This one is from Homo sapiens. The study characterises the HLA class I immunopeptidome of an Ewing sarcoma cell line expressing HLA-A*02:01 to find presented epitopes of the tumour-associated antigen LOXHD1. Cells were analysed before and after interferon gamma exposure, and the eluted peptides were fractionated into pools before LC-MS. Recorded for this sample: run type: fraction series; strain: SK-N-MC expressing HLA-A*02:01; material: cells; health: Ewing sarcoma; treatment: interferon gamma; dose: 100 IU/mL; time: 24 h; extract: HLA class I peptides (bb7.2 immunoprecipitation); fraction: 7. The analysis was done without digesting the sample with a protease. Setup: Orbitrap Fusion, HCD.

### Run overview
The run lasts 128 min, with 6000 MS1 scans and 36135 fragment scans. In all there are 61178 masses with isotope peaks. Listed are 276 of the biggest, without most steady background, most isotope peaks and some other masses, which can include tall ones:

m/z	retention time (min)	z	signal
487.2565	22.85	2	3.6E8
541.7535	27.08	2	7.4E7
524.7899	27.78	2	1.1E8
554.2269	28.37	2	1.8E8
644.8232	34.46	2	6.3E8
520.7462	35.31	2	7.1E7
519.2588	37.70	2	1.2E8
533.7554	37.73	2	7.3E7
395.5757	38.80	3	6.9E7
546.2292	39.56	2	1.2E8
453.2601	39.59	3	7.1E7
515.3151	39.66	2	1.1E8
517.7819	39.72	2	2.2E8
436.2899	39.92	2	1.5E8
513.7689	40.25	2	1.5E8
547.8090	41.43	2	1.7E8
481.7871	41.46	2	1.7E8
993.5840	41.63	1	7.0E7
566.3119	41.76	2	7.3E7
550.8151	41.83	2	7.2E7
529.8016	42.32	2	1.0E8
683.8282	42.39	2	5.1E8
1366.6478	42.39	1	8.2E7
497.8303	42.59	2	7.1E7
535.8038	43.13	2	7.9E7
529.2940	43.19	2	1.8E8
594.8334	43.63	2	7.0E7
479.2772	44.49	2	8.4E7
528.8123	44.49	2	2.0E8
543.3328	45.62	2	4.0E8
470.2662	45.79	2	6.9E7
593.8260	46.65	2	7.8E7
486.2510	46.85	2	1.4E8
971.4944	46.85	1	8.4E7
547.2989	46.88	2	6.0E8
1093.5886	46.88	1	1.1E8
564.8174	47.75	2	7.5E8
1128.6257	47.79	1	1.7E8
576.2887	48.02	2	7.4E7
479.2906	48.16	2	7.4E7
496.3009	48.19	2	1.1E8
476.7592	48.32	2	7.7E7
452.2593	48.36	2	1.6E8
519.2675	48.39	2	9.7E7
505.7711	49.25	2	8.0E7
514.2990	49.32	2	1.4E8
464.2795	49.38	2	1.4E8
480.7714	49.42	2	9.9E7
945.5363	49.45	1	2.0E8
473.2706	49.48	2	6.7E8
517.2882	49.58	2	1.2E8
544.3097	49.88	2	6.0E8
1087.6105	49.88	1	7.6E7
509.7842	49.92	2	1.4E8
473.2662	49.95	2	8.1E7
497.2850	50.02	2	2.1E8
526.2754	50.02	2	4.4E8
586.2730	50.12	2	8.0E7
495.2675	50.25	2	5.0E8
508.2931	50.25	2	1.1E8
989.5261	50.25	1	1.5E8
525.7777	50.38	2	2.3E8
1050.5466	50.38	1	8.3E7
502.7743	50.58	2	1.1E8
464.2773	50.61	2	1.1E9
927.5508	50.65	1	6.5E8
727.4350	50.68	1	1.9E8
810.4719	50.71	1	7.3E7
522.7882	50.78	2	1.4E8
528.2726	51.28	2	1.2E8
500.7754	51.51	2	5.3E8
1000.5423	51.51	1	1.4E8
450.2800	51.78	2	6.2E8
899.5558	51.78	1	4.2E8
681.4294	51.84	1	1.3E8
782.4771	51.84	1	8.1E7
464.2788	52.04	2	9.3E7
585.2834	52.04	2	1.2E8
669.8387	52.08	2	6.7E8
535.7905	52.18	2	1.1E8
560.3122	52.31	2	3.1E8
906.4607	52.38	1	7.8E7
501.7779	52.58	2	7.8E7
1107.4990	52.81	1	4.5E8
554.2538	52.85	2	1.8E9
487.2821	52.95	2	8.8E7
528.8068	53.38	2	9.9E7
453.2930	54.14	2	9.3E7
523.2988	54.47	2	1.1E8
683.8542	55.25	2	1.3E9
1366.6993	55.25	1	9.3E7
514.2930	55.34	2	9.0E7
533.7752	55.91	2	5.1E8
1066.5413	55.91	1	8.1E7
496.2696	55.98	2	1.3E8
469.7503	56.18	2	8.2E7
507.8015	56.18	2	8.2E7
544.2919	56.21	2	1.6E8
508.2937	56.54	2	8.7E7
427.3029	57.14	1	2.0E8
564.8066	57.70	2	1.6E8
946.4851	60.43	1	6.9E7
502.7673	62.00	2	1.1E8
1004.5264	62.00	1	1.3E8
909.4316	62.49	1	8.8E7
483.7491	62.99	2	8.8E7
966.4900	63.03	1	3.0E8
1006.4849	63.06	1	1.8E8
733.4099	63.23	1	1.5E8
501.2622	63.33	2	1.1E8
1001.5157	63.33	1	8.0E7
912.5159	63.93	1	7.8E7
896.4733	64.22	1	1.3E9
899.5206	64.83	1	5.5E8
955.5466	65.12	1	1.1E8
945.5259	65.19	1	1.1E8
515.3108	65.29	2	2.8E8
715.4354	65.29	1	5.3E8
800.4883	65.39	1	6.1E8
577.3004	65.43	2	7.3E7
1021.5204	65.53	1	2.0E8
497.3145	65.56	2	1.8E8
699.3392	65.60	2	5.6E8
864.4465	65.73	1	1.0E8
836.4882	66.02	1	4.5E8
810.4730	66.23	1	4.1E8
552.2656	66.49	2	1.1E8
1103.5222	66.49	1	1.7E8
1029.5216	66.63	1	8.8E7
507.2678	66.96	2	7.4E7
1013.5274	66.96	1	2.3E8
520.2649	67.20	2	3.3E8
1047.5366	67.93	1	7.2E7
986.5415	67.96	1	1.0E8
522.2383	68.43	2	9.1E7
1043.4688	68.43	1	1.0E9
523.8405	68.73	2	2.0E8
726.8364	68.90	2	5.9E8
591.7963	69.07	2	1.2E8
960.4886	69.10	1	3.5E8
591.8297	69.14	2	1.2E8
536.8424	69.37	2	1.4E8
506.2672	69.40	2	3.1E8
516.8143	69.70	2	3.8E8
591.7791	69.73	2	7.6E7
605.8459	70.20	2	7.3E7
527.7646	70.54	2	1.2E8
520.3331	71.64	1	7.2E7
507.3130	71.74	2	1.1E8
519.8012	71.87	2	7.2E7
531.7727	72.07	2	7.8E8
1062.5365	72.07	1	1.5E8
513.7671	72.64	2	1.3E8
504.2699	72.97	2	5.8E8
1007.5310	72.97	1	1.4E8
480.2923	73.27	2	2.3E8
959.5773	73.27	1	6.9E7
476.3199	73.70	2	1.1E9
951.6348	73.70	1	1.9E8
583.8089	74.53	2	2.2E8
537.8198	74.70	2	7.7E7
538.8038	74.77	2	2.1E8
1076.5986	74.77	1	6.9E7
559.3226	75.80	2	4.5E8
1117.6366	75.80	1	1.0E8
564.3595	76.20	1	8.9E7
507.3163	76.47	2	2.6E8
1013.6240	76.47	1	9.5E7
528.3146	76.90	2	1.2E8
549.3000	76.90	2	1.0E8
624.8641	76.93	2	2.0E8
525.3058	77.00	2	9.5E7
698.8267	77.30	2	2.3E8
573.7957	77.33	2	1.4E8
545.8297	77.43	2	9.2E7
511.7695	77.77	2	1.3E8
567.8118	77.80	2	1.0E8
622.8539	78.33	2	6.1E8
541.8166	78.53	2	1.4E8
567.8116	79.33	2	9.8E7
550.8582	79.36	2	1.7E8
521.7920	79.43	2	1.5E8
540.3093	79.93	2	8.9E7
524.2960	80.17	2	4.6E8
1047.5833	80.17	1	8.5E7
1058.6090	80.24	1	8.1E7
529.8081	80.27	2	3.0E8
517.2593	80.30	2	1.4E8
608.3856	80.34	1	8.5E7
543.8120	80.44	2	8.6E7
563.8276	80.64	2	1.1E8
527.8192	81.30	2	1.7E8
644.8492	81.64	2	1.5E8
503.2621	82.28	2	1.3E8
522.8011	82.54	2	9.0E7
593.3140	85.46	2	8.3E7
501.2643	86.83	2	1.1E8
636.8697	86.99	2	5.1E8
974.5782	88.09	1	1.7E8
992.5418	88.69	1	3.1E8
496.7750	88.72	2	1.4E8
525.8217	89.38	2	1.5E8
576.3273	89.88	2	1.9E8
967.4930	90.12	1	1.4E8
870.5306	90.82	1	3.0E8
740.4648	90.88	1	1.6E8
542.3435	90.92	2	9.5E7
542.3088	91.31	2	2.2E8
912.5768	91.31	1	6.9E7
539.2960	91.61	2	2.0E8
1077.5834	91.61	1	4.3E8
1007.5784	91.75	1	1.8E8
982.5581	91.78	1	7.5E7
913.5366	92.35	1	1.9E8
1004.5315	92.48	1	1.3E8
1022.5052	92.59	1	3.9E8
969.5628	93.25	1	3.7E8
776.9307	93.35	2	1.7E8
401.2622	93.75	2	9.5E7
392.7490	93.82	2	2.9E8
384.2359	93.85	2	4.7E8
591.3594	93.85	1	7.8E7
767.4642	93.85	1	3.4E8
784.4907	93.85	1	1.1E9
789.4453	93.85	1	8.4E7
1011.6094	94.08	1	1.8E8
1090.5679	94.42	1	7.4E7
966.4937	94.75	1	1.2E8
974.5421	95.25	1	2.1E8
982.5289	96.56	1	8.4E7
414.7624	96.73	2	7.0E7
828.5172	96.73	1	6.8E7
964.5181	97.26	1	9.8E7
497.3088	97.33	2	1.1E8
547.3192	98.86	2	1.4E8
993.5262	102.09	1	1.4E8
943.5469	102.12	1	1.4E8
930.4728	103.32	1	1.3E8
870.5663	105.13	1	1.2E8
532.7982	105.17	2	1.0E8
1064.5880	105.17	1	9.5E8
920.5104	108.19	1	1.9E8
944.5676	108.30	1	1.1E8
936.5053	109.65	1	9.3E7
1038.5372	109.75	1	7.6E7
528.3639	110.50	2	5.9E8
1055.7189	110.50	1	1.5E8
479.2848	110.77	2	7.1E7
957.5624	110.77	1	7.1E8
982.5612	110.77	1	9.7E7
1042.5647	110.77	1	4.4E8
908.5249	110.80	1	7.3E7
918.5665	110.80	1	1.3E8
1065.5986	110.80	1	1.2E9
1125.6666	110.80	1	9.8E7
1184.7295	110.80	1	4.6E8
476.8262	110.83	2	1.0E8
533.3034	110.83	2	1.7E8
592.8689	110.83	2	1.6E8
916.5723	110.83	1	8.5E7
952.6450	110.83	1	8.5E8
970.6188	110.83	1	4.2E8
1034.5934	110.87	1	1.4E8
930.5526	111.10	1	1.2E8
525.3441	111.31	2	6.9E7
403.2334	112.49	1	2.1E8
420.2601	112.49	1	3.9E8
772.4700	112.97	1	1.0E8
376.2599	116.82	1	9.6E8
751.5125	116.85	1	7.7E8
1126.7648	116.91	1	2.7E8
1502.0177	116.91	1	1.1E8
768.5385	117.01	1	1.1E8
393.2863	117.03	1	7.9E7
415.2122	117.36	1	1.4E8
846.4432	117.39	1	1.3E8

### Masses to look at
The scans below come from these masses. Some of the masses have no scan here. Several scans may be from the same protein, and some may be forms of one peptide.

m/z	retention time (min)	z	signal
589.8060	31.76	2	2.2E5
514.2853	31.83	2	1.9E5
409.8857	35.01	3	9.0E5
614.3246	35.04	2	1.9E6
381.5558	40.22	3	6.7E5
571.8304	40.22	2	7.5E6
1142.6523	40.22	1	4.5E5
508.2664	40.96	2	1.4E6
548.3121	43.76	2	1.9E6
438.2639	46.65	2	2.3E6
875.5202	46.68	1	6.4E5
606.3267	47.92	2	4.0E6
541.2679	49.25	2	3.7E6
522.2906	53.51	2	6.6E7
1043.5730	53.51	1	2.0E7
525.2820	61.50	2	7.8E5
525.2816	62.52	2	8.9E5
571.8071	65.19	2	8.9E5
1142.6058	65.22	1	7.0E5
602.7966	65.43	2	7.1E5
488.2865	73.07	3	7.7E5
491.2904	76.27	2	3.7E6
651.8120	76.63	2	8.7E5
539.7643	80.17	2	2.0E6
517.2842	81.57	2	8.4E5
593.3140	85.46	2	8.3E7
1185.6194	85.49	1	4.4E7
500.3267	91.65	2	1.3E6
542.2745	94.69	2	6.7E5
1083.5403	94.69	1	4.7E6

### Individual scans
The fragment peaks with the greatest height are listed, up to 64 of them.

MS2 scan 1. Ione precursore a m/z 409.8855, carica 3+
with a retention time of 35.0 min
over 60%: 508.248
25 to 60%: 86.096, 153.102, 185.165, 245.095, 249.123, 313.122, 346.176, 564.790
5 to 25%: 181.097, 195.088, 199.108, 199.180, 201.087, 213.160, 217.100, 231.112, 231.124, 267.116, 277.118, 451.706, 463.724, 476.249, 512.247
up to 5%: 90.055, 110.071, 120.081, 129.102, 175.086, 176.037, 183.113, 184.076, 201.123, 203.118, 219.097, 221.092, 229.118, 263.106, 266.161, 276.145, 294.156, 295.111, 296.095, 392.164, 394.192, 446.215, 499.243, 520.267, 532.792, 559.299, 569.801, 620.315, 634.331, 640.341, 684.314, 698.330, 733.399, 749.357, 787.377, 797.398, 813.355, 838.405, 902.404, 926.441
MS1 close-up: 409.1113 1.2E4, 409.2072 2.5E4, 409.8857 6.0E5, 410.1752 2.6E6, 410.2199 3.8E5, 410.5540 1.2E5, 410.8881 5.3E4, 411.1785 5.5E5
Peptide call: VILDM[+15.9949]KHGVEA (confident)
Source protein: Transmembrane emp24 domain-containing protein 10 (TMED10, P49755)
Assigned peaks: y9++ (508.248) | a2+ (185.165) | Imm-L/I (86.096) | y10++ (564.790) | b2+ (213.160) | y2-H2O+ (201.087) | y9-CH4SO++ (476.249) | y8++ (451.706) | y5+ (512.247) | int(HG) (195.088) | y7++ (394.192) | y8+ (902.404) | Imm-H (110.071) | y8-CH4SO+ (838.405) | y9-H2O++ (499.243) | y1+ (90.055) | int(LD) (229.118) | int(LD-CO) (201.123) | b10++ (569.801) | y10-CH4SO++ (532.792) | int(HGV) (294.156) | y6+ (640.341) | y7+ (787.377) | int(KH) (266.161) | y2+ (219.097)

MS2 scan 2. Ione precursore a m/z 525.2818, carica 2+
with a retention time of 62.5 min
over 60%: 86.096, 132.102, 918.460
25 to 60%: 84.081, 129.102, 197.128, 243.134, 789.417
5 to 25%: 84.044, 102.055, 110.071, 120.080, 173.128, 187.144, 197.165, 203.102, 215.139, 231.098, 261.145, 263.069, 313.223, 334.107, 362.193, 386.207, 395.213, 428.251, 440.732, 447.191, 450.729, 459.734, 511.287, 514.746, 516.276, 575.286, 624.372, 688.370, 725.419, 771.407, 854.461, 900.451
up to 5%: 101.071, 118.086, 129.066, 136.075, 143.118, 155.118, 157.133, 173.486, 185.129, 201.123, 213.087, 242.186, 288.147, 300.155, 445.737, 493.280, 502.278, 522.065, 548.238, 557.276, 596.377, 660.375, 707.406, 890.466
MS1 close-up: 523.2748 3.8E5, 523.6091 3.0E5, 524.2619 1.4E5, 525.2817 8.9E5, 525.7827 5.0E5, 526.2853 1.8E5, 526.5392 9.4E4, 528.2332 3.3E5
Peptide call: KLADM[+15.9949]LTEI (confident)
Source protein: Glutaryl-CoA dehydrogenase, mitochondrial (GCDH, Q92947)
Assigned peaks: Imm-L/I (86.096) | b8+ (918.460) | y1+ (132.102) | b7+ (789.417) | y2-H2O+ (243.134) | Imm-K-NH3 (84.081) | int(LT-H2O) (197.128) | b6+ (688.370) | b8-H2O++ (450.729) | precursor-H2O++ (516.276) | Imm-E (102.055) | y2+ (261.145) | Imm-E-H2O (84.044) | b5+ (575.286) | b8++ (459.734) | b7-H2O+ (771.407) | int(LT-CO) (187.144) | b7-H2O++ (386.207) | b4+ (428.251) | b5-CH4SO+ (511.287) | int(TE) (231.098) | int(ADM[+15.9949]) (334.107) | b7++ (395.213) | b8-CH4SO+ (854.461) | int(TE-CO) (203.102) | y3+ (362.193) | int(LT) (215.139) | b3+ (313.223) | int(LADM[+15.9949]) (447.191) | b7-CH4SO+ (725.419) | int(DM[+15.9949]) (263.069) | b8-H2O+ (900.451) | b6-CH4SO+ (624.372) | a6+ (660.375) | int(TE-H2O) (213.087) | precursor-CH4SO++ (493.280) | b2+ (242.186) | int(LA) (185.129) | int(LAD) (300.155) | int(LA-CO) (157.133) | b5++ (288.147) | a8+ (890.466) | b5-H2O+ (557.276)

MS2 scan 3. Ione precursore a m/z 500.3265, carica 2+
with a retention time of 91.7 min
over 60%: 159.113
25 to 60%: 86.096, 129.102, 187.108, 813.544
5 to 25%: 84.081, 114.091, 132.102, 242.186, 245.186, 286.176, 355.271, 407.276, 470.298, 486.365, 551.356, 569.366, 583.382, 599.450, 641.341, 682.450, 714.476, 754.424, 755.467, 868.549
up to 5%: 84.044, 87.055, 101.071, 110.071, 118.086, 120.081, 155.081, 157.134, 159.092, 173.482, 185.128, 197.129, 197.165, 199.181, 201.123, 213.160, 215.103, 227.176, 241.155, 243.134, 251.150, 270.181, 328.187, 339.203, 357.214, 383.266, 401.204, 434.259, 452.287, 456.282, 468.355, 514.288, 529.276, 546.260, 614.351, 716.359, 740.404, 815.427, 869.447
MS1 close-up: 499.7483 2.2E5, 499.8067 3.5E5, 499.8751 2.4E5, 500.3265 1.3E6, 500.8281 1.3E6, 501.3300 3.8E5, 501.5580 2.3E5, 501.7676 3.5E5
Peptide call: SVVDIKLLL (confident)
Source protein: Small G protein signaling modulator 3 (SGSM3, Q96HU1)
Assigned peaks: a2+ (159.113) | Imm-L/I (86.096) | y7+ (813.544) | b2+ (187.108) | y6+ (714.476) | y1+ (132.102) | Imm-K-NH3 (84.081) | b8+ (868.549) | int(DIKL) (470.298) | y7++ (407.276) | y5+ (599.450) | b3+ (286.176) | y2+ (245.186) | y4+ (486.365) | y1-H2O+ (114.091) | int(IK) (242.186) | int(IKL) (355.271) | b7+ (755.467) | b4+ (401.204) | int(VD) (215.103) | int(VDIK) (456.282) | y4-H2O+ (468.355) | int(VDI) (328.187) | b5+ (514.288) | y2-H2O+ (227.176) | int(DIK) (357.214)

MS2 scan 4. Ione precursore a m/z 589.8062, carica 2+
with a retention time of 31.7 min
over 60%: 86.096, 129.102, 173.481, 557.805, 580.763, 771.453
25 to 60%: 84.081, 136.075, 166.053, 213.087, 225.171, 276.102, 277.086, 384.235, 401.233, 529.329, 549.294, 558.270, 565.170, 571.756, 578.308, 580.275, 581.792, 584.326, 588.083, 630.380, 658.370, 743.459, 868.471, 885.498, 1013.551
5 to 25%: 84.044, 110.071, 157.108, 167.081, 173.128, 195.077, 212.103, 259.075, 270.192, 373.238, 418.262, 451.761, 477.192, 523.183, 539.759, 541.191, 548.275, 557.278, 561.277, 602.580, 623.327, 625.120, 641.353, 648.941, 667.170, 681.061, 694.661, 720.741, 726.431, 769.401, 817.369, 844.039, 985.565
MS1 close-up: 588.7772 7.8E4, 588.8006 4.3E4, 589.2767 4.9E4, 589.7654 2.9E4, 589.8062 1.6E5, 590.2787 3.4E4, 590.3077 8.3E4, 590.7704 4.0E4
Peptide call: RLMKELNQM[+15.9949] (confident)
Source protein: Centriolin (CNTRL, Q7Z7A1)
Assigned peaks: precursor-CH4SO++ (557.805) | b6+ (771.453) | Imm-L/I (86.096) | b5+ (658.370) | b7+ (885.498) | b3+ (401.233) | b7-NH3+ (868.471) | Imm-K-NH3 (84.081) | b4+ (529.329) | y1+ (166.053) | a6+ (743.459) | y2-NH3+ (277.086) | y2-H2O+ (276.102) | b8+ (1013.551) | Imm-E-H2O (84.044) | a8+ (985.565) | b2+ (270.192) | a3+ (373.238)

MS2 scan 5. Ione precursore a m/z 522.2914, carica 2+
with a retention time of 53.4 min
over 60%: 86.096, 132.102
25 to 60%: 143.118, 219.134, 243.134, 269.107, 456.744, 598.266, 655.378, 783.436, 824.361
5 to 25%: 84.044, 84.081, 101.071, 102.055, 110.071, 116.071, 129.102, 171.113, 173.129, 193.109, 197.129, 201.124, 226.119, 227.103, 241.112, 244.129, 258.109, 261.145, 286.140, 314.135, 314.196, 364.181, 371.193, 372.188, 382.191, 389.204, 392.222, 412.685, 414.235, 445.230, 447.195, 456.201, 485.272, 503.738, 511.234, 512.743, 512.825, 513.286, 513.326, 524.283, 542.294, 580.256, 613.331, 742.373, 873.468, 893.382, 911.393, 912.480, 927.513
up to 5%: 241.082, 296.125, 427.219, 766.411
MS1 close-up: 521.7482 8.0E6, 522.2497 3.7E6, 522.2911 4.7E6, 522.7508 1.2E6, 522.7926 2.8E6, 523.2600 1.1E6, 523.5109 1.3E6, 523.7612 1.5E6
Peptide call: GLDKQIQEL (confident)
Source protein: 26S proteasome regulatory subunit 6A (PSMC3, P17980)
Assigned peaks: Imm-L/I (86.096) | y1+ (132.102) | a2+ (143.118) | y2-H2O+ (243.134) | b7+ (783.436) | b8++ (456.744) | b6+ (655.378) | Imm-K-NH3 (84.081) | Imm-E-H2O (84.044) | b5+ (542.294) | b8+ (912.480) | y2+ (261.145) | b2+ (171.113) | y7+ (873.468) | Imm-Q (101.071) | Imm-E (102.055) | int(DK) (244.129) | y3+ (389.204) | precursor-H2O++ (513.286) | y3-H2O+ (371.193) | b5-H2O+ (524.283) | b7++ (392.222) | b4+ (414.235) | b3+ (286.140) | int(QE) (258.109) | int(DKQ) (372.188) | y8-NH3++ (485.272) | b7-NH3+ (766.411)
Likely interfering peptide: HMLESPESL/2 at m/z 521.75, with y2+ (219.134) | b2+ (269.107) | b3+ (382.191) | y4+ (445.230) | b4+ (511.234) | b5+ (598.266) | b7+ (824.361) | b8+ (911.393)

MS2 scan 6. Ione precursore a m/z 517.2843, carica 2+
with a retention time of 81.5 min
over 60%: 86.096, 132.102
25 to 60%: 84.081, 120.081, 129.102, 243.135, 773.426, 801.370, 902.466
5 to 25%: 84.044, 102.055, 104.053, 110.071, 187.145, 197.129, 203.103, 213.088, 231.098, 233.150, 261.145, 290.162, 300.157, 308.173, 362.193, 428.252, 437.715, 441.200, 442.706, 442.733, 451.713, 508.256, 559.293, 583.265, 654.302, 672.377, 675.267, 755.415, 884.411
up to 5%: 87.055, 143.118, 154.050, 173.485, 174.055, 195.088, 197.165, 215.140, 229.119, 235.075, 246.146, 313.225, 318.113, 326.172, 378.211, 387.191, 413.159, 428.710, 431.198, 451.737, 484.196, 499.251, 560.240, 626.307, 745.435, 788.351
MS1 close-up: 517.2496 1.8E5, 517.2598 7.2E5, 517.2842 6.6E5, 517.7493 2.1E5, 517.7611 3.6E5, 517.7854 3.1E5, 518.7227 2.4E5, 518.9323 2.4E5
Relative to scan 2, the neutral mass is about 15.99 Da lighter. The peaks in common include scan 2's b3+, b4+, y1+, y2+ and y3+. Shifted by that mass, divided by the ion's charge: scan 2's b5+ to 559.293, b6+ to 672.377, b7+ to 773.426, b8+ to 902.466, b8++ to 451.737.
Peptide call: KLADMLTEI (confident)
Source protein: Glutaryl-CoA dehydrogenase, mitochondrial (GCDH, Q92947)
Assigned peaks: Imm-L/I (86.096) | y1+ (132.102) | b8+ (902.466) | Imm-K-NH3 (84.081) | y2-H2O+ (243.135) | b7+ (773.426) | b6+ (672.377) | Imm-E (102.055) | int(LT-H2O) (197.129) | b8-H2O++ (442.733) | Imm-E-H2O (84.044) | b7-H2O+ (755.415) | b5+ (559.293) | y2+ (261.145) | int(TE-H2O) (213.088) | int(TE) (231.098) | b4+ (428.252) | y3+ (362.193) | Imm-M (104.053) | int(LT-CO) (187.145) | int(TE-CO) (203.103) | int(LAD) (300.157) | int(LT) (215.140) | b3+ (313.225) | a7+ (745.435) | b7-H2O++ (378.211) | b8++ (451.737) | int(LADM) (431.198) | int(ADM) (318.113)

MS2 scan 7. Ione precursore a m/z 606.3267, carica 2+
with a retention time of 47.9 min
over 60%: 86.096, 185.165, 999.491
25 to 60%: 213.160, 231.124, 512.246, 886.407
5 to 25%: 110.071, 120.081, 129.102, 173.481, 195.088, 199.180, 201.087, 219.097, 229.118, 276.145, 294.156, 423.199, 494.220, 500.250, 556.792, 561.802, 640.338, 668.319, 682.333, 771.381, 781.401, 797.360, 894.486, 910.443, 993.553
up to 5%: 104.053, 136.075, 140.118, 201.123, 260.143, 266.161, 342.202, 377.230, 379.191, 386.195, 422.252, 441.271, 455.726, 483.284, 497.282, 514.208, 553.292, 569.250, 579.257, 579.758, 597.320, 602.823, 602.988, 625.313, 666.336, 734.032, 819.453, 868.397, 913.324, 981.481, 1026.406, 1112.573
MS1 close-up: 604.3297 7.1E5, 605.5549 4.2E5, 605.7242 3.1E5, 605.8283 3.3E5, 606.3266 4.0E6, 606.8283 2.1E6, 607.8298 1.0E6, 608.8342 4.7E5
Against scan 1, this peptide measures about 16.00 Da lighter. Shared peaks include scan 1's b2+, y2+, y5+ and y6+. Shifted by that mass, divided by the ion's charge: that scan's b10++ to 561.802, y7+ to 771.381, y7++ to 386.195, y8+ to 886.407, y9++ to 500.250.
Peptide call: VILDMKHGVEA (confident)
Source protein: Transmembrane emp24 domain-containing protein 10 (TMED10, P49755)
Assigned peaks: a2+ (185.165) | y9+ (999.491) | Imm-L/I (86.096) | b2+ (213.160) | y8+ (886.407) | y5+ (512.246) | y9++ (500.250) | y2-H2O+ (201.087) | y7+ (771.381) | int(HG) (195.088) | Imm-H (110.071) | y6+ (640.338) | int(HGV) (294.156) | y10++ (556.792) | b10++ (561.802) | int(LD) (229.118) | int(HGVE) (423.199) | b9+ (993.553) | y2+ (219.097) | b8+ (894.486) | b10-NH3++ (553.292) | precursor-H2O++ (597.320) | y9-H2O+ (981.481) | y10+ (1112.573) | int(KH) (266.161) | b7-H2O+ (819.453) | int(LD-CO) (201.123) | int(ILD) (342.202) | int(MK) (260.143) | y8-H2O+ (868.397) | b4+ (441.271) | y7++ (386.195) | Imm-M (104.053) | b9++ (497.282) | int(KHGV) (422.252)

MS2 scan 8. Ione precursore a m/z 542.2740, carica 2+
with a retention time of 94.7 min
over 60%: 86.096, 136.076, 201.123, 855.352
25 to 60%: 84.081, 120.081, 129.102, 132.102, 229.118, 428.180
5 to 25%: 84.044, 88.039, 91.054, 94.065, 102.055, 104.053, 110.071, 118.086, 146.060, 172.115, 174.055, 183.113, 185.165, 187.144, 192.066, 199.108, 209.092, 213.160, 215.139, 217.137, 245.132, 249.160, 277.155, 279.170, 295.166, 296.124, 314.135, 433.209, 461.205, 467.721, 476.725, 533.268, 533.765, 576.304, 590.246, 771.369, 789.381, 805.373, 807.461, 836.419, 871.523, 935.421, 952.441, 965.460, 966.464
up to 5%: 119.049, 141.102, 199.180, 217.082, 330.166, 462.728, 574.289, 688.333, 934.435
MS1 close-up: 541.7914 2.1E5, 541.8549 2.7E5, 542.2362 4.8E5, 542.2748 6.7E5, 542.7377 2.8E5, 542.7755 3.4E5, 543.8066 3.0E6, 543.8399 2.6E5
Peptide call: MLTDLNTYL (confident)
Source protein: PRKCA-binding protein (PICK1, Q9NRD5)
Assigned peaks: Imm-Y (136.076) | Imm-L/I (86.096) | y1+ (132.102) | b7+ (789.381) | b8+ (952.441) | a2+ (217.137) | b4+ (461.205) | y2+ (295.166) | b2+ (245.132) | b7-H2O+ (771.369) | a4+ (433.209) | b8-NH3+ (935.421) | Imm-M (104.053) | y2-H2O+ (277.155) | Imm-D (88.039) | precursor-NH3++ (533.765) | precursor-H2O++ (533.268) | b8-H2O+ (934.435) | b5+ (574.289) | int(LTD) (330.166) | b6+ (688.333)

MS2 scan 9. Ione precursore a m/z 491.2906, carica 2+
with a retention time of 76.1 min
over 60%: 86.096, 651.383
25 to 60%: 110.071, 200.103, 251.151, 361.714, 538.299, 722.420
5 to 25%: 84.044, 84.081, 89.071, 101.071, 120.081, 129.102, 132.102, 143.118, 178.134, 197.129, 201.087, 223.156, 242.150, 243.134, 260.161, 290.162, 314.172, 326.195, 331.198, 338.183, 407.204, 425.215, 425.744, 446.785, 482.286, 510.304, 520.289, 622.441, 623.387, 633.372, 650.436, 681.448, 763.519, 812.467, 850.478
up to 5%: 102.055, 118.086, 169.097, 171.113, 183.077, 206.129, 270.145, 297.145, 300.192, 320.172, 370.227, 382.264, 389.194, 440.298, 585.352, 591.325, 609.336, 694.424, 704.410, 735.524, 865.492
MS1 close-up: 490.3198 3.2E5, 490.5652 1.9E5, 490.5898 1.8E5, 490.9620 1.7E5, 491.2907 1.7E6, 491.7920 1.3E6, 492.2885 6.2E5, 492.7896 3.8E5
Peptide call: HLSSLIAQL (confident)
Source protein: Zinc finger protein RFP (TRIM27, P14373)
Assigned peaks: b6+ (651.383) | Imm-L/I (86.096) | b5+ (538.299) | b7+ (722.420) | b7++ (361.714) | b2+ (251.151) | int(AQ) (200.103) | Imm-H (110.071) | y2-NH3+ (243.134) | Imm-Q-NH3 (84.044) | b5-H2O+ (520.289) | b8+ (850.478) | y2-H2O+ (242.150) | y1+ (132.102) | a2+ (223.156) | b8++ (425.744) | y2+ (260.161) | Imm-Q (101.071) | y3-NH3+ (314.172) | a5+ (510.304) | y3+ (331.198) | b4+ (425.215) | b4-H2O+ (407.204) | a6+ (623.387) | b6++ (326.195) | b3+ (338.183) | b6-H2O+ (633.372) | precursor-H2O++ (482.286) | b7-H2O+ (704.410) | a7+ (694.424) | b3-H2O+ (320.172)

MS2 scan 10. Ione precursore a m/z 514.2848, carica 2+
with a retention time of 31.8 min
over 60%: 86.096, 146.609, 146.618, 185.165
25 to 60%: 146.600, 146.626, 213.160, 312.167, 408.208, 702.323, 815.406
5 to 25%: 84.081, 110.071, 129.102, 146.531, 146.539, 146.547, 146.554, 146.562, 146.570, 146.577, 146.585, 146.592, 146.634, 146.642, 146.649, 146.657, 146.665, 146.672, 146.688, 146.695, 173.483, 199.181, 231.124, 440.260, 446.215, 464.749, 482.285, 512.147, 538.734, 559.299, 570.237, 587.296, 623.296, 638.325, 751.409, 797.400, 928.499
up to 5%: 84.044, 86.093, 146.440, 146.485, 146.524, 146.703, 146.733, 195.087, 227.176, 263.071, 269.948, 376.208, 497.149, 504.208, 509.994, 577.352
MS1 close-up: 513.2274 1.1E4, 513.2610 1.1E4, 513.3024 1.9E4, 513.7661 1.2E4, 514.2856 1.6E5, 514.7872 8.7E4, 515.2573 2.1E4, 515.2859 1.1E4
Compared with scan 1, the neutral mass is about 200.08 Da lighter. The peaks in common include scan 1's b2+. Moved by the same mass, divided by the ion's charge: scan 1's y5+ to 312.167 (y3+ here), y6+ to 440.260 (y4+ here), y7+ to 587.296 (y5+ here), y8+ to 702.323 (y6+ here), y9++ to 408.208 (y7++ here).
Peptide call: VILDM[+15.9949]KHGV (confident)
Source protein: Transmembrane emp24 domain-containing protein 10 (TMED10, P49755)
Assigned peaks: Imm-L/I (86.096) | a2+ (185.165) | y7+ (815.406) | y3+ (312.167) | b2+ (213.160) | y7++ (408.208) | y6+ (702.323) | y7-CH4SO+ (751.409) | Imm-H (110.071) | Imm-K-NH3 (84.081) | precursor-CH4SO++ (482.285) | y6-CH4SO+ (638.325) | y8++ (464.749) | y5+ (587.296) | y4+ (440.260) | y7-H2O+ (797.400) | y8+ (928.499) | y7-CH4SO++ (376.208)

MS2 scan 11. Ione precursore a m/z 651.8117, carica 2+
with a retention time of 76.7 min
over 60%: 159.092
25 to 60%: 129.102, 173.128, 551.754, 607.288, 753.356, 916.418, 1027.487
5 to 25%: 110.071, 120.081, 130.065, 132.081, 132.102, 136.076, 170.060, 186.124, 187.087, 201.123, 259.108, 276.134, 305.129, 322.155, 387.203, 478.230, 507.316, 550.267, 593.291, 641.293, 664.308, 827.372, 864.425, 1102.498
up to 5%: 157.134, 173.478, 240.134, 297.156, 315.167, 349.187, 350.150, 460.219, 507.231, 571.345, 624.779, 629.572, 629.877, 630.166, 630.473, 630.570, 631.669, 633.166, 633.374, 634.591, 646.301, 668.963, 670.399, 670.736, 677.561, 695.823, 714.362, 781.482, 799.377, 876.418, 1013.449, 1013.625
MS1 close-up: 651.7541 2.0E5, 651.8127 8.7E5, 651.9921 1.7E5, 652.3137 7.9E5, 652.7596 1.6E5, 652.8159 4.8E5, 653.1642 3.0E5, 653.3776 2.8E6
Peptide call: SLWYGKEYWA (confident)
Source protein: Zinc finger protein RFP (TRIM27, P14373)
Assigned peaks: Imm-W (159.092) | a2+ (173.128) | b8+ (1027.487) | y8++ (551.754) | y7+ (916.418) | y6+ (753.356) | b5+ (607.288) | y8+ (1102.498) | b3+ (387.203) | Imm-Y (136.076) | b2+ (201.123) | y2+ (276.134) | int(WY-CO) (322.155) | int(YGKE) (478.230) | b7+ (864.425) | int(GK) (186.124) | b4+ (550.267) | int(WY) (350.150) | int(YGK) (349.187) | int(GKE-H2O) (297.156) | int(GKE) (315.167)

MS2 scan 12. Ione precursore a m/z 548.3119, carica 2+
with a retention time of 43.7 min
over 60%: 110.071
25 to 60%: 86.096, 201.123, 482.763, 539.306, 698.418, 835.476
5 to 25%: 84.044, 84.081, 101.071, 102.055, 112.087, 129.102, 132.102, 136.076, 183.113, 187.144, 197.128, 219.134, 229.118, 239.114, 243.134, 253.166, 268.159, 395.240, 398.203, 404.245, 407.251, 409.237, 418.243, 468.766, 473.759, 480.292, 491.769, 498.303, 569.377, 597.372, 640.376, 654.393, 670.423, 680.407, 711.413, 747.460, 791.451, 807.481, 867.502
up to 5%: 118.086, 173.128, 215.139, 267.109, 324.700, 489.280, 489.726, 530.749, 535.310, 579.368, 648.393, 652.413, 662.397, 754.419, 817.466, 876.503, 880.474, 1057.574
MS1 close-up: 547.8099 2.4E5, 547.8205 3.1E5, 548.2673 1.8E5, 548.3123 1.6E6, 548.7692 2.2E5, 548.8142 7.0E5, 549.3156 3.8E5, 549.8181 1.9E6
Peptide call: EVLRVTHEL (confident)
Source protein: 26S proteasome regulatory subunit 6A (PSMC3, P17980)
Assigned peaks: Imm-H (110.071) | b8++ (482.763) | Imm-L/I (86.096) | b6+ (698.418) | precursor-H2O++ (539.306) | b7+ (835.476) | a2+ (201.123) | y2-H2O+ (243.134) | b7++ (418.243) | a1+ (102.055) | b6-H2O+ (680.407) | Imm-E-H2O (84.044) | b4+ (498.303) | a6+ (670.423) | a7+ (807.481) | b7-H2O++ (409.237) | b2+ (229.118) | y7+ (867.502) | y1+ (132.102) | a5+ (569.377) | b4-H2O+ (480.292) | b5+ (597.372) | y3+ (398.203) | b8-H2O++ (473.759) | int(TH) (239.114) | Imm-R-NH3 (112.087) | y6+ (754.419) | b7-H2O+ (817.466) | int(HE) (267.109)
Likely interfering peptide: RLHQLVETV/2 at m/z 547.82, with y1+ (118.086) | y2+ (219.134) | b3+ (407.251) | b4+ (535.310) | b5+ (648.393) | b6+ (747.460) | b7+ (876.503)

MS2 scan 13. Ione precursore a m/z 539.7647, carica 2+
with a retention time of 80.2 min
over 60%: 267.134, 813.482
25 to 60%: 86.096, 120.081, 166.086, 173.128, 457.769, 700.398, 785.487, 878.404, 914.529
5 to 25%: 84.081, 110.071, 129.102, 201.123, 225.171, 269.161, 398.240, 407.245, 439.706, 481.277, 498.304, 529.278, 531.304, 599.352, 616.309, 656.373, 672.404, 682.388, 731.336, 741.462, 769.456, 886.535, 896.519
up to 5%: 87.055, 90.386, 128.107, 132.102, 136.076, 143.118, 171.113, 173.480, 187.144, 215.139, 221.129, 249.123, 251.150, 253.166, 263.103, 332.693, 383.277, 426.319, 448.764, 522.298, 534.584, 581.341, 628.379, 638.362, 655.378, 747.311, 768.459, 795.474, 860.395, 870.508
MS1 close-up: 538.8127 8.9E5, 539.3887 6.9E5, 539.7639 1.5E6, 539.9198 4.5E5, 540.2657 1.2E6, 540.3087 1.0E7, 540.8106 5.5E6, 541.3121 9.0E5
Peptide call: SIFDSPYHL (confident)
Source protein: THAP domain-containing protein 6 (THAP6, Q8TBB0)
Assigned peaks: a2+ (173.128) | Imm-L/I (86.096) | y7+ (878.404) | Imm-F (120.081) | b2+ (201.123) | y2+ (269.161) | Imm-H (110.071) | y5+ (616.309) | y6+ (731.336) | y7++ (439.706) | y4+ (529.278) | Imm-Y (136.076) | y2-H2O+ (251.150) | y7-H2O+ (860.395) | y1+ (132.102)
Likely interfering peptide: RLLDTTITF/2 at m/z 540.31, with y1+ (166.086) | y2+ (267.134) | b3+ (383.277) | b4+ (498.304) | b5+ (599.352) | b6+ (700.398) | b7+ (813.482) | b8+ (914.529)

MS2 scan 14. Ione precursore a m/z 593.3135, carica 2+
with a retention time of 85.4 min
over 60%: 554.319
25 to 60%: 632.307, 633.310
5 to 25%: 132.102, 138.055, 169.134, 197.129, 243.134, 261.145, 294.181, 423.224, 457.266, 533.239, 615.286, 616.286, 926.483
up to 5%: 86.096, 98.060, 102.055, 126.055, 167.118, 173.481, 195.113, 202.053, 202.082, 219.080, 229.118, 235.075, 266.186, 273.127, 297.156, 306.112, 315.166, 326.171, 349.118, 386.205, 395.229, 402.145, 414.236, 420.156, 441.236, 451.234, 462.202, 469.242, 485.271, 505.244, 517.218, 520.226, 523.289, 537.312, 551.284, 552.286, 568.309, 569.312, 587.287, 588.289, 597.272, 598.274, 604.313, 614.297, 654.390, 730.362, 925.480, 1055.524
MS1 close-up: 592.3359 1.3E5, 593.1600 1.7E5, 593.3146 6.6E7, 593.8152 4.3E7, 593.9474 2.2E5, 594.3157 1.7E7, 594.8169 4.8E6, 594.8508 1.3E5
Peptide call: AM[+15.9949]SNLVPPVEL (confident)
Source protein: Guanine nucleotide-binding protein G(s) subunit alpha isoforms short (GNAS, P63092)
Assigned peaks: y5+ (554.319) | b6+ (632.307) | y2-H2O+ (243.134) | int(PPVE) (423.224) | int(VP) (197.129) | b6-NH3+ (615.286) | int(VP-CO) (169.134) | int(VPP) (294.181) | b5+ (533.239) | y1+ (132.102) | y2+ (261.145) | y4+ (457.266) | b6-H2O+ (614.297) | int(PVE) (326.171) | b6-CH4SO+ (568.309) | int(SN) (202.082) | b2+ (219.080) | a6+ (604.313) | Imm-L/I (86.096) | int(SNL) (315.166) | int(PP) (195.113) | int(VE) (229.118) | b5-CH4SO+ (469.242) | b4+ (420.156) | a5+ (505.244) | b9+ (925.480) | b4-H2O+ (402.145) | Imm-E (102.055) | int(M[+15.9949]SN) (349.118) | int(PP-CO) (167.118) | int(M[+15.9949]SNL) (462.202) | int(SNL-H2O) (297.156) | b3+ (306.112) | int(SNLV) (414.236) | int(M[+15.9949]S) (235.075)

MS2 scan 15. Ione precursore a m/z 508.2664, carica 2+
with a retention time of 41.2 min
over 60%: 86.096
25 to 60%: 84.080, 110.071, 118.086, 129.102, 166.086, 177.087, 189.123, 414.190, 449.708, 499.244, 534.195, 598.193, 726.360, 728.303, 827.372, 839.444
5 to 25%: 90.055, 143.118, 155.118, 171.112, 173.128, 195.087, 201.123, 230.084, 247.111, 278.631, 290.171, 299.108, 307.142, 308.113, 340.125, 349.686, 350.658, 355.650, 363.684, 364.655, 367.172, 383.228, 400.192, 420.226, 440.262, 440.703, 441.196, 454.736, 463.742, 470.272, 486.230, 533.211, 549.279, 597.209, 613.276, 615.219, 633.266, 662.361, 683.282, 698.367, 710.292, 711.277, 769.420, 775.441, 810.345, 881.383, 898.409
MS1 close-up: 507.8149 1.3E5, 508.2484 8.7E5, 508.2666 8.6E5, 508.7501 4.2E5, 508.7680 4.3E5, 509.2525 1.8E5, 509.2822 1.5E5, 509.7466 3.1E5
Peptide call: VM[+15.9949]ATHGILSA (confident)
Source protein: Phosphoribosyl pyrophosphate synthase-associated protein 1 (PRPSAP1, Q14558)
Assigned peaks: Imm-L/I (86.096) | y2+ (177.087) | b7+ (726.360) | b8+ (839.444) | Imm-H (110.071) | b9++ (463.742) | b6+ (613.276) | b8++ (420.226) | y8+ (769.420) | a7+ (698.367) | b6++ (307.142) | b2+ (247.111) | int(ATHG) (367.172) | y3+ (290.171) | b5++ (278.631) | b6-CH4SO+ (549.279) | b7-CH4SO+ (662.361) | b7++ (363.684) | b9-H2O++ (454.736) | b8-CH4SO+ (775.441) | y1+ (90.055)

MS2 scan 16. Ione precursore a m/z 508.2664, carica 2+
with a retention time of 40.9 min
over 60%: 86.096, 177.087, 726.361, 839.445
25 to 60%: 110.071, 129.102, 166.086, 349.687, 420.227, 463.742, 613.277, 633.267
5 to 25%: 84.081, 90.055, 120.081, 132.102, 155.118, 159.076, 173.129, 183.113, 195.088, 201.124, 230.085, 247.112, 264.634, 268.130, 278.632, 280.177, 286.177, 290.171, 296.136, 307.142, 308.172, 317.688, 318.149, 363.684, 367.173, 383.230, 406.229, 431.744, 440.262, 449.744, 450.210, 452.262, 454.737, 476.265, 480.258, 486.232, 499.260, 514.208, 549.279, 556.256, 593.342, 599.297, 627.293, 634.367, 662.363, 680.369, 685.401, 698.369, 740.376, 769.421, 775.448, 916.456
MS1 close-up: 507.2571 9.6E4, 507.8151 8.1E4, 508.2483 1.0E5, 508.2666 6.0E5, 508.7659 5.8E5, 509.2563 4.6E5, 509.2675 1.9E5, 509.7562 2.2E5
Same precursor as scan 15 and at about the same time. Recurring here: scan 15's b7++, b8+, b8++, b9++, y1+, y2+, y3+ and y8+.
Peptide call: VM[+15.9949]ATHGILSA (confident)
Source protein: Phosphoribosyl pyrophosphate synthase-associated protein 1 (PRPSAP1, Q14558)
Assigned peaks: Imm-L/I (86.096) | y2+ (177.087) | b8+ (839.445) | b7+ (726.361) | b9++ (463.742) | b6+ (613.277) | Imm-H (110.071) | b8++ (420.227) | b2+ (247.112) | y8+ (769.421) | b6++ (307.142) | int(LS) (201.124) | b6-CH4SO+ (549.279) | precursor-H2O++ (499.260) | y3+ (290.171) | b7-CH4SO+ (662.363) | int(ATHG) (367.173) | b9-H2O++ (454.737) | a7+ (698.369) | b7++ (363.684) | y1+ (90.055) | y2-H2O+ (159.076) | b5++ (278.632) | int(HG) (195.088) | b8-CH4SO+ (775.448) | y9+ (916.456) | int(LS-CO) (173.129) | int(HGI) (308.172) | int(THG) (296.136) | precursor-CH4SO++ (476.265) | b2-CH4SO+ (183.113) | b5+ (556.256) | b3+ (318.149) | y7-H2O+ (680.369)

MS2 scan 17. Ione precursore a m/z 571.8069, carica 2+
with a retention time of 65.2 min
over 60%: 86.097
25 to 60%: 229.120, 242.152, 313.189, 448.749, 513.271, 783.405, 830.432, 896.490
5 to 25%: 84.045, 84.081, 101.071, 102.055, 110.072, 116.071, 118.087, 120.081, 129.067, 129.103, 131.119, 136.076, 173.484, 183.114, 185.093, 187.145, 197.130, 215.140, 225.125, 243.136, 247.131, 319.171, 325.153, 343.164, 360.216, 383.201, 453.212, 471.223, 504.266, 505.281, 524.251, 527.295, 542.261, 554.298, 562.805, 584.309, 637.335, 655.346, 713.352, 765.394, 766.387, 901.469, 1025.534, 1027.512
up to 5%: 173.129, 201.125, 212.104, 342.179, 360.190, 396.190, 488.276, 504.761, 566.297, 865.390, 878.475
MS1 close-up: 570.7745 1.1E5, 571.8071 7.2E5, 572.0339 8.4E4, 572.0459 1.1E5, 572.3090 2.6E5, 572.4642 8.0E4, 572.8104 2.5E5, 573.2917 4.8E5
Peptide call: IQAPSGTQLEV (confident)
Source protein: Transcription factor E2F5 (E2F5, Q15329)
Assigned peaks: Imm-L/I (86.097) | b8+ (783.405) | y2-H2O+ (229.120) | b9+ (896.490) | b2+ (242.152) | b3+ (313.189) | y8+ (830.432) | b10+ (1025.534) | Imm-E-H2O (84.045) | y1+ (118.087) | precursor-H2O++ (562.805) | int(LE) (243.136) | Imm-E (102.055) | y2+ (247.131) | b7+ (655.346) | Imm-Q (101.071) | b8-H2O+ (765.394) | int(PSGTQ) (471.223) | b6+ (554.298) | b2-NH3+ (225.125) | b7-H2O+ (637.335) | int(PSGTQL) (584.309) | int(LE-CO) (215.140) | y3+ (360.216) | int(PSGT) (343.164) | int(PS) (185.093) | y9+ (901.469) | b9-H2O+ (878.475) | y4+ (488.276)

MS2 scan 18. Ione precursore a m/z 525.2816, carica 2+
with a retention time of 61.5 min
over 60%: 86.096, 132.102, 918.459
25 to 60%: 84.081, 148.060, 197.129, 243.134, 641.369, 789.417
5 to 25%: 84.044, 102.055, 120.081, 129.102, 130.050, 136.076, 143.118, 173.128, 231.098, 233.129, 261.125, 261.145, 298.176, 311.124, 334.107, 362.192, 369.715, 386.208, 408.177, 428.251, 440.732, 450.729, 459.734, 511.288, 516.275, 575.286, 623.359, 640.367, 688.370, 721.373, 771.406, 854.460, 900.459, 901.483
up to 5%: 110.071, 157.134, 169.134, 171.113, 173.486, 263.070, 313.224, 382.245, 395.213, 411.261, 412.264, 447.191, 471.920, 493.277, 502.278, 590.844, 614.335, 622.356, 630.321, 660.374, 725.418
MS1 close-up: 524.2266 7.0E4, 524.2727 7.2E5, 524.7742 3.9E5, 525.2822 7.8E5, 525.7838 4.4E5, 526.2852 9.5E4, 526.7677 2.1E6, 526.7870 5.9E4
Same precursor as scan 2. Recurring here: scan 2's b6+, b7+, b7++, b8+, b8++, y1+, y2+ and y3+.
Peptide call: KLADM[+15.9949]LTEI (confident)
Source protein: Glutaryl-CoA dehydrogenase, mitochondrial (GCDH, Q92947)
Assigned peaks: Imm-L/I (86.096) | b8+ (918.459) | y1+ (132.102) | b7+ (789.417) | y2-H2O+ (243.134) | Imm-K-NH3 (84.081) | Imm-E-H2O (84.044) | b8-H2O++ (450.729) | Imm-E (102.055) | precursor-H2O++ (516.275) | b6+ (688.370) | b5+ (575.286) | y2+ (261.145) | b8++ (459.734) | b7-H2O+ (771.406) | b5-CH4SO+ (511.288) | b7-H2O++ (386.208) | b4+ (428.251) | b8-CH4SO+ (854.460) | int(TE) (231.098) | int(ADM[+15.9949]) (334.107) | int(M[+15.9949]L) (261.125) | y3+ (362.192) | b7++ (395.213) | b7-CH4SO+ (725.418) | int(DM[+15.9949]) (263.070) | b3+ (313.224) | a6+ (660.374) | int(LADM[+15.9949]) (447.191)

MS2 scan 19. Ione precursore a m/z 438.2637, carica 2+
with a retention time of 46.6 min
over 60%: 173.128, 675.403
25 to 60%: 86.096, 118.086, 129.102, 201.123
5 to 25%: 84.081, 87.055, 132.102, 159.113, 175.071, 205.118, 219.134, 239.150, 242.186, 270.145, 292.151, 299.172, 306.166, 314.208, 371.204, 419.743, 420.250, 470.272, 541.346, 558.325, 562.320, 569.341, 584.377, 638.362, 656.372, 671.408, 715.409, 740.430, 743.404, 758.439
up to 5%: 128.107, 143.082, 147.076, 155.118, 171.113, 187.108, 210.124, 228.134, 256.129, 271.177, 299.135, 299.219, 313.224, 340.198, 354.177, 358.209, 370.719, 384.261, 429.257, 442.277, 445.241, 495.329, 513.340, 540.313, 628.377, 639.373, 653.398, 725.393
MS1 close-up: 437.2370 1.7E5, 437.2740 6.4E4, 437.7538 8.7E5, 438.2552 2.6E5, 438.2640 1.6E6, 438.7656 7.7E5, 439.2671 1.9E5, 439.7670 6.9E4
Peptide call: SLLKAASSV (confident)
Source protein: ETS-related transcription factor Elf-2 (ELF2, Q15723)
Assigned peaks: a2+ (173.128) | y7+ (675.403) | Imm-L/I (86.096) | b2+ (201.123) | y1+ (118.086) | Imm-K-NH3 (84.081) | b8+ (758.439) | y2+ (205.118) | y6+ (562.320) | b7+ (671.408) | b6+ (584.377) | int(SS) (175.071) | b8-H2O+ (740.430) | b3+ (314.208) | int(LK) (242.186) | y3+ (292.151) | int(SS-CO) (147.076) | b7-H2O+ (653.398) | y2-H2O+ (187.108) | int(KAAS) (358.209) | precursor-H2O++ (429.257) | b8-H2O++ (370.719) | b5+ (513.340) | int(KAA) (271.177) | int(LKAA) (384.261) | b5-H2O+ (495.329) | int(AA) (143.082) | int(LKA) (313.224)

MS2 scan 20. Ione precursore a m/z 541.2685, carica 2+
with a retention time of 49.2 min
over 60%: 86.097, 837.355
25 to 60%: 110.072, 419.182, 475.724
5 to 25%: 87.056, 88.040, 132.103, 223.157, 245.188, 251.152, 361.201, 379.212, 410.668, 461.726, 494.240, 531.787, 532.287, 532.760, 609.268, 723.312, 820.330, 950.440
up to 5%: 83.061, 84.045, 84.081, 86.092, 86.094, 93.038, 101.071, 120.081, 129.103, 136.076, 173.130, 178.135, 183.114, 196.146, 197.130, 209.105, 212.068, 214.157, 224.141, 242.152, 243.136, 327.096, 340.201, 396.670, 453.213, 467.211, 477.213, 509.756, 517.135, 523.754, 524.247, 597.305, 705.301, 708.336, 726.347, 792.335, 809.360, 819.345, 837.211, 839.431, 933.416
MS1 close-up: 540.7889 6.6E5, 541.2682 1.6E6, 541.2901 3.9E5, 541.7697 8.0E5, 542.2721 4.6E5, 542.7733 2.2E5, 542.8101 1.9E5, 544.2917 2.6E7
Peptide call: HLQDDNNLL (confident)
Source protein: Centriolin (CNTRL, Q7Z7A1)
Assigned peaks: b7+ (837.355) | Imm-L/I (86.097) | b8++ (475.724) | b7++ (419.182) | Imm-H (110.072) | b2+ (251.152) | b6+ (723.312) | Imm-N (87.056) | b8+ (950.440) | a2+ (223.157) | b3-H2O+ (361.201) | y1+ (132.103) | b5+ (609.268) | precursor-NH3++ (532.760) | b4+ (494.240) | b7-NH3+ (820.330) | b7-NH3++ (410.668) | y2+ (245.188) | b3+ (379.212) | Imm-D (88.040) | Imm-Q-NH3 (84.045) | a7+ (809.360) | int(LQ) (242.152) | int(LQ-CO) (214.157) | b4-NH3+ (477.213) | b7-H2O+ (819.345) | Imm-Q (101.071) | b8-NH3++ (467.211) | b8-NH3+ (933.416) | b6-H2O+ (705.301)

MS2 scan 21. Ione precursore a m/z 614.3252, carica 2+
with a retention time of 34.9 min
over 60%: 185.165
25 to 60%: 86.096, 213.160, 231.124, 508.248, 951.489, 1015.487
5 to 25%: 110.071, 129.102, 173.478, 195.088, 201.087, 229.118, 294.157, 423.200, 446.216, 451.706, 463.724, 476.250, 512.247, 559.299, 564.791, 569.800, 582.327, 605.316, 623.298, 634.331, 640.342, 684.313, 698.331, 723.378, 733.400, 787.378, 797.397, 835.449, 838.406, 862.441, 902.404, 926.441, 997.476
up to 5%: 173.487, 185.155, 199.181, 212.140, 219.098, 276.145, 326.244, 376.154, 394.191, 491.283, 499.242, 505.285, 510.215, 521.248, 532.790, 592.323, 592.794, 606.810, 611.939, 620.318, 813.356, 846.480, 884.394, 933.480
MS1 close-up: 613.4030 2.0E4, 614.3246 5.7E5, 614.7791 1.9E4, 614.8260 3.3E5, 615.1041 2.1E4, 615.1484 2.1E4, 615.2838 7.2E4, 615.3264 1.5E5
The same neutral mass as scan 1, at another charge and at about the same time. Recurring here: scan 1's y5+, y6+, y7+, y7++, y8+, y8++, y9++ and y10++.
Peptide call: VILDM[+15.9949]KHGVEA (confident)
Source protein: Transmembrane emp24 domain-containing protein 10 (TMED10, P49755)
Assigned peaks: a2+ (185.165) | Imm-L/I (86.096) | y9+ (1015.487) | b2+ (213.160) | y9++ (508.248) | y9-CH4SO+ (951.489) | y5+ (512.247) | y8+ (902.404) | y2-H2O+ (201.087) | precursor-CH4SO++ (582.327) | y8-CH4SO+ (838.406) | y6+ (640.342) | y10++ (564.791) | y7+ (787.378) | Imm-H (110.071) | int(HG) (195.088) | y9-CH4SO++ (476.250) | b10++ (569.800) | y7-CH4SO+ (723.378) | precursor-H2O++ (605.316) | int(LD) (229.118) | b7-H2O+ (835.449) | y8++ (451.706) | int(HGV) (294.157) | y9-H2O+ (997.476) | int(HGVE) (423.200) | y2+ (219.098) | b3+ (326.244) | y7++ (394.191) | y10-CH4SO++ (532.790) | int(LDM[+15.9949]) (376.154) | y8-H2O+ (884.394) | b8-CH4SO+ (846.480) | y9-H2O++ (499.242)

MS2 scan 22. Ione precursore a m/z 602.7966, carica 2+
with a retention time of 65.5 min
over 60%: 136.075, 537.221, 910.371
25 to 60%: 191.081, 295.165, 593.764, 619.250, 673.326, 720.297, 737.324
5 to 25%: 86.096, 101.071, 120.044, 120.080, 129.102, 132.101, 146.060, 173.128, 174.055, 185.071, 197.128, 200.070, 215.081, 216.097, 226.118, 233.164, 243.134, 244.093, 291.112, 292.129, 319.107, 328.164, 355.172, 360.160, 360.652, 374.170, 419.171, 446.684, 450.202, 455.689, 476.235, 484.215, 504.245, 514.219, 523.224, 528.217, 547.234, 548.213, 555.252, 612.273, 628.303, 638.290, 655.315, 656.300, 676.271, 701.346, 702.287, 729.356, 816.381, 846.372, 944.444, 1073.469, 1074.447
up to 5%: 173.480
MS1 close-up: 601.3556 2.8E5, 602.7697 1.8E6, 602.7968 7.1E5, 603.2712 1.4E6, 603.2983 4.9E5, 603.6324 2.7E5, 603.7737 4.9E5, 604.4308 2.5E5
Peptide call: FLQDPQSQEL (probable)
Source protein: Extended synaptotagmin-1 (ESYT1, Q9BSJ8)
Assigned peaks: Imm-L/I (86.096) | b4+ (504.245) | y1+ (132.101) | y2-H2O+ (243.134) | y6+ (701.346) | b6+ (729.356) | b8+ (944.444) | Imm-F (120.080) | a2+ (233.164) | b7+ (816.381) | Imm-Q (101.071) | y4+ (476.235)

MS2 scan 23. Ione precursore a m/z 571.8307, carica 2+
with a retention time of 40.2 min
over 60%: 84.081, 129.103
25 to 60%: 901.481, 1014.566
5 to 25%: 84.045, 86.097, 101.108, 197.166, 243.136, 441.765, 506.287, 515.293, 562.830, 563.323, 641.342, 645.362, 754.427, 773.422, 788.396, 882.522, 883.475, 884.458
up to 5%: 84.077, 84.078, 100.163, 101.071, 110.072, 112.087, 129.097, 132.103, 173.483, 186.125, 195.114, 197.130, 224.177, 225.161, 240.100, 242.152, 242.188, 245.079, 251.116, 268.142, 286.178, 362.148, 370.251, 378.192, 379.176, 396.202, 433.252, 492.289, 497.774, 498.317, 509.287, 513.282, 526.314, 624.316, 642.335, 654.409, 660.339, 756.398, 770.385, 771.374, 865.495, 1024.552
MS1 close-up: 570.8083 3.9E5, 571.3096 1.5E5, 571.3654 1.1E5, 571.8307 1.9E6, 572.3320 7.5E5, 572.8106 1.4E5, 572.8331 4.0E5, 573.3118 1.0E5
Peptide call: KLQQRIDEL (confident)
Source protein: Formin-binding protein 1-like (FNBP1L, Q5T0N5)
Assigned peaks: Imm-K-NH3 (84.081) | y7+ (901.481) | y8+ (1014.566) | Imm-L/I (86.097) | b7++ (441.765) | precursor-NH3++ (563.323) | y6+ (773.422) | b8++ (506.287) | y7-NH3+ (884.458) | y2-H2O+ (243.136) | a1+ (101.108) | Imm-E-H2O (84.045) | y7-H2O+ (883.475) | y5+ (645.362) | b7+ (882.522) | precursor-H2O++ (562.830) | y1+ (132.103) | b7-NH3++ (433.252) | b2+ (242.188) | b2-H2O+ (224.177) | int(LQ) (242.152) | Imm-Q (101.071) | int(DE) (245.079) | int(LQQR) (526.314) | int(QRID) (513.282) | b7-NH3+ (865.495) | b5+ (654.409) | b8-NH3++ (497.774) | Imm-R-NH3 (112.087) | b3+ (370.251) | y6-NH3+ (756.398) | b2-NH3+ (225.161)

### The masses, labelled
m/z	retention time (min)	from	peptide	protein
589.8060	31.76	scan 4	RLMKELNQM[+15.9949]	CNTRL
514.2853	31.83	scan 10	VILDM[+15.9949]KHGV	TMED10
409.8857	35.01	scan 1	VILDM[+15.9949]KHGVEA	TMED10
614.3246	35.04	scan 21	VILDM[+15.9949]KHGVEA	TMED10
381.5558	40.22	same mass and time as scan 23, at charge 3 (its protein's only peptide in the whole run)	KLQQRIDEL	FNBP1L (rests on one peptide)
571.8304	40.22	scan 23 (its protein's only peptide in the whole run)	KLQQRIDEL	FNBP1L (rests on one peptide)
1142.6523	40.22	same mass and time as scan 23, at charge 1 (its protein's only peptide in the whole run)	KLQQRIDEL	FNBP1L (rests on one peptide)
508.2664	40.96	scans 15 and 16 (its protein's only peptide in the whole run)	VM[+15.9949]ATHGILSA	PRPSAP1 (rests on one peptide)
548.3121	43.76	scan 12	EVLRVTHEL	PSMC3
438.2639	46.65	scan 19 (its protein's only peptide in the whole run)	SLLKAASSV	ELF2 (rests on one peptide)
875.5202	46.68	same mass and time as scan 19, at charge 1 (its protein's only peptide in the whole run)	SLLKAASSV	ELF2 (rests on one peptide)
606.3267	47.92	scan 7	VILDMKHGVEA	TMED10
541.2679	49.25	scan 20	HLQDDNNLL	CNTRL
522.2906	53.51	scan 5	GLDKQIQEL	PSMC3
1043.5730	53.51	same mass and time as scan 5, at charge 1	GLDKQIQEL	PSMC3
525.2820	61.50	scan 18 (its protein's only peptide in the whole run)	KLADM[+15.9949]LTEI	GCDH (rests on one peptide)
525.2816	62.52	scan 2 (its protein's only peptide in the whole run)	KLADM[+15.9949]LTEI	GCDH (rests on one peptide)
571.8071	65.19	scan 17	IQAPSGTQLEV	E2F5
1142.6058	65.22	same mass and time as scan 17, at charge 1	IQAPSGTQLEV	E2F5
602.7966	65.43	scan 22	FLQDPQSQEL	ESYT1
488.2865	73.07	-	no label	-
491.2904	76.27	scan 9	HLSSLIAQL	TRIM27
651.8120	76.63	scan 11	SLWYGKEYWA	TRIM27
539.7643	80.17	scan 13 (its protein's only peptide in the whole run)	SIFDSPYHL	THAP6 (rests on one peptide)
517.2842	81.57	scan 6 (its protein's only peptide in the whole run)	KLADMLTEI	GCDH (rests on one peptide)
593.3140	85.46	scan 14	AM[+15.9949]SNLVPPVEL	GNAS
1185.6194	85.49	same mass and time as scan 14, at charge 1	AM[+15.9949]SNLVPPVEL	GNAS
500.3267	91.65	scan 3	SVVDIKLLL	SGSM3
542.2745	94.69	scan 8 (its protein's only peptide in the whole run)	MLTDLNTYL	PICK1 (rests on one peptide)
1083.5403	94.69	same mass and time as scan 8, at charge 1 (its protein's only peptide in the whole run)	MLTDLNTYL	PICK1 (rests on one peptide)

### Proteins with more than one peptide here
- Scans 1, 7, 10 and 21: 2 peptides of Transmembrane emp24 domain-containing protein 10 (TMED10, P49755). These scans cover residues 122-132 of its 219 residues.
- Scans 4 and 20: 2 peptides of Centriolin (CNTRL, Q7Z7A1). These scans cover residues 777-785 and 2121-2129 of its 2325 residues.
- Scans 5 and 12: 2 peptides of 26S proteasome regulatory subunit 6A (PSMC3, P17980). These scans cover residues 58-66 and 190-198 of its 439 residues.
- Scans 9 and 11: 2 peptides of Zinc finger protein RFP (TRIM27, P14373). These scans cover residues 228-236 and 410-419 of its 513 residues.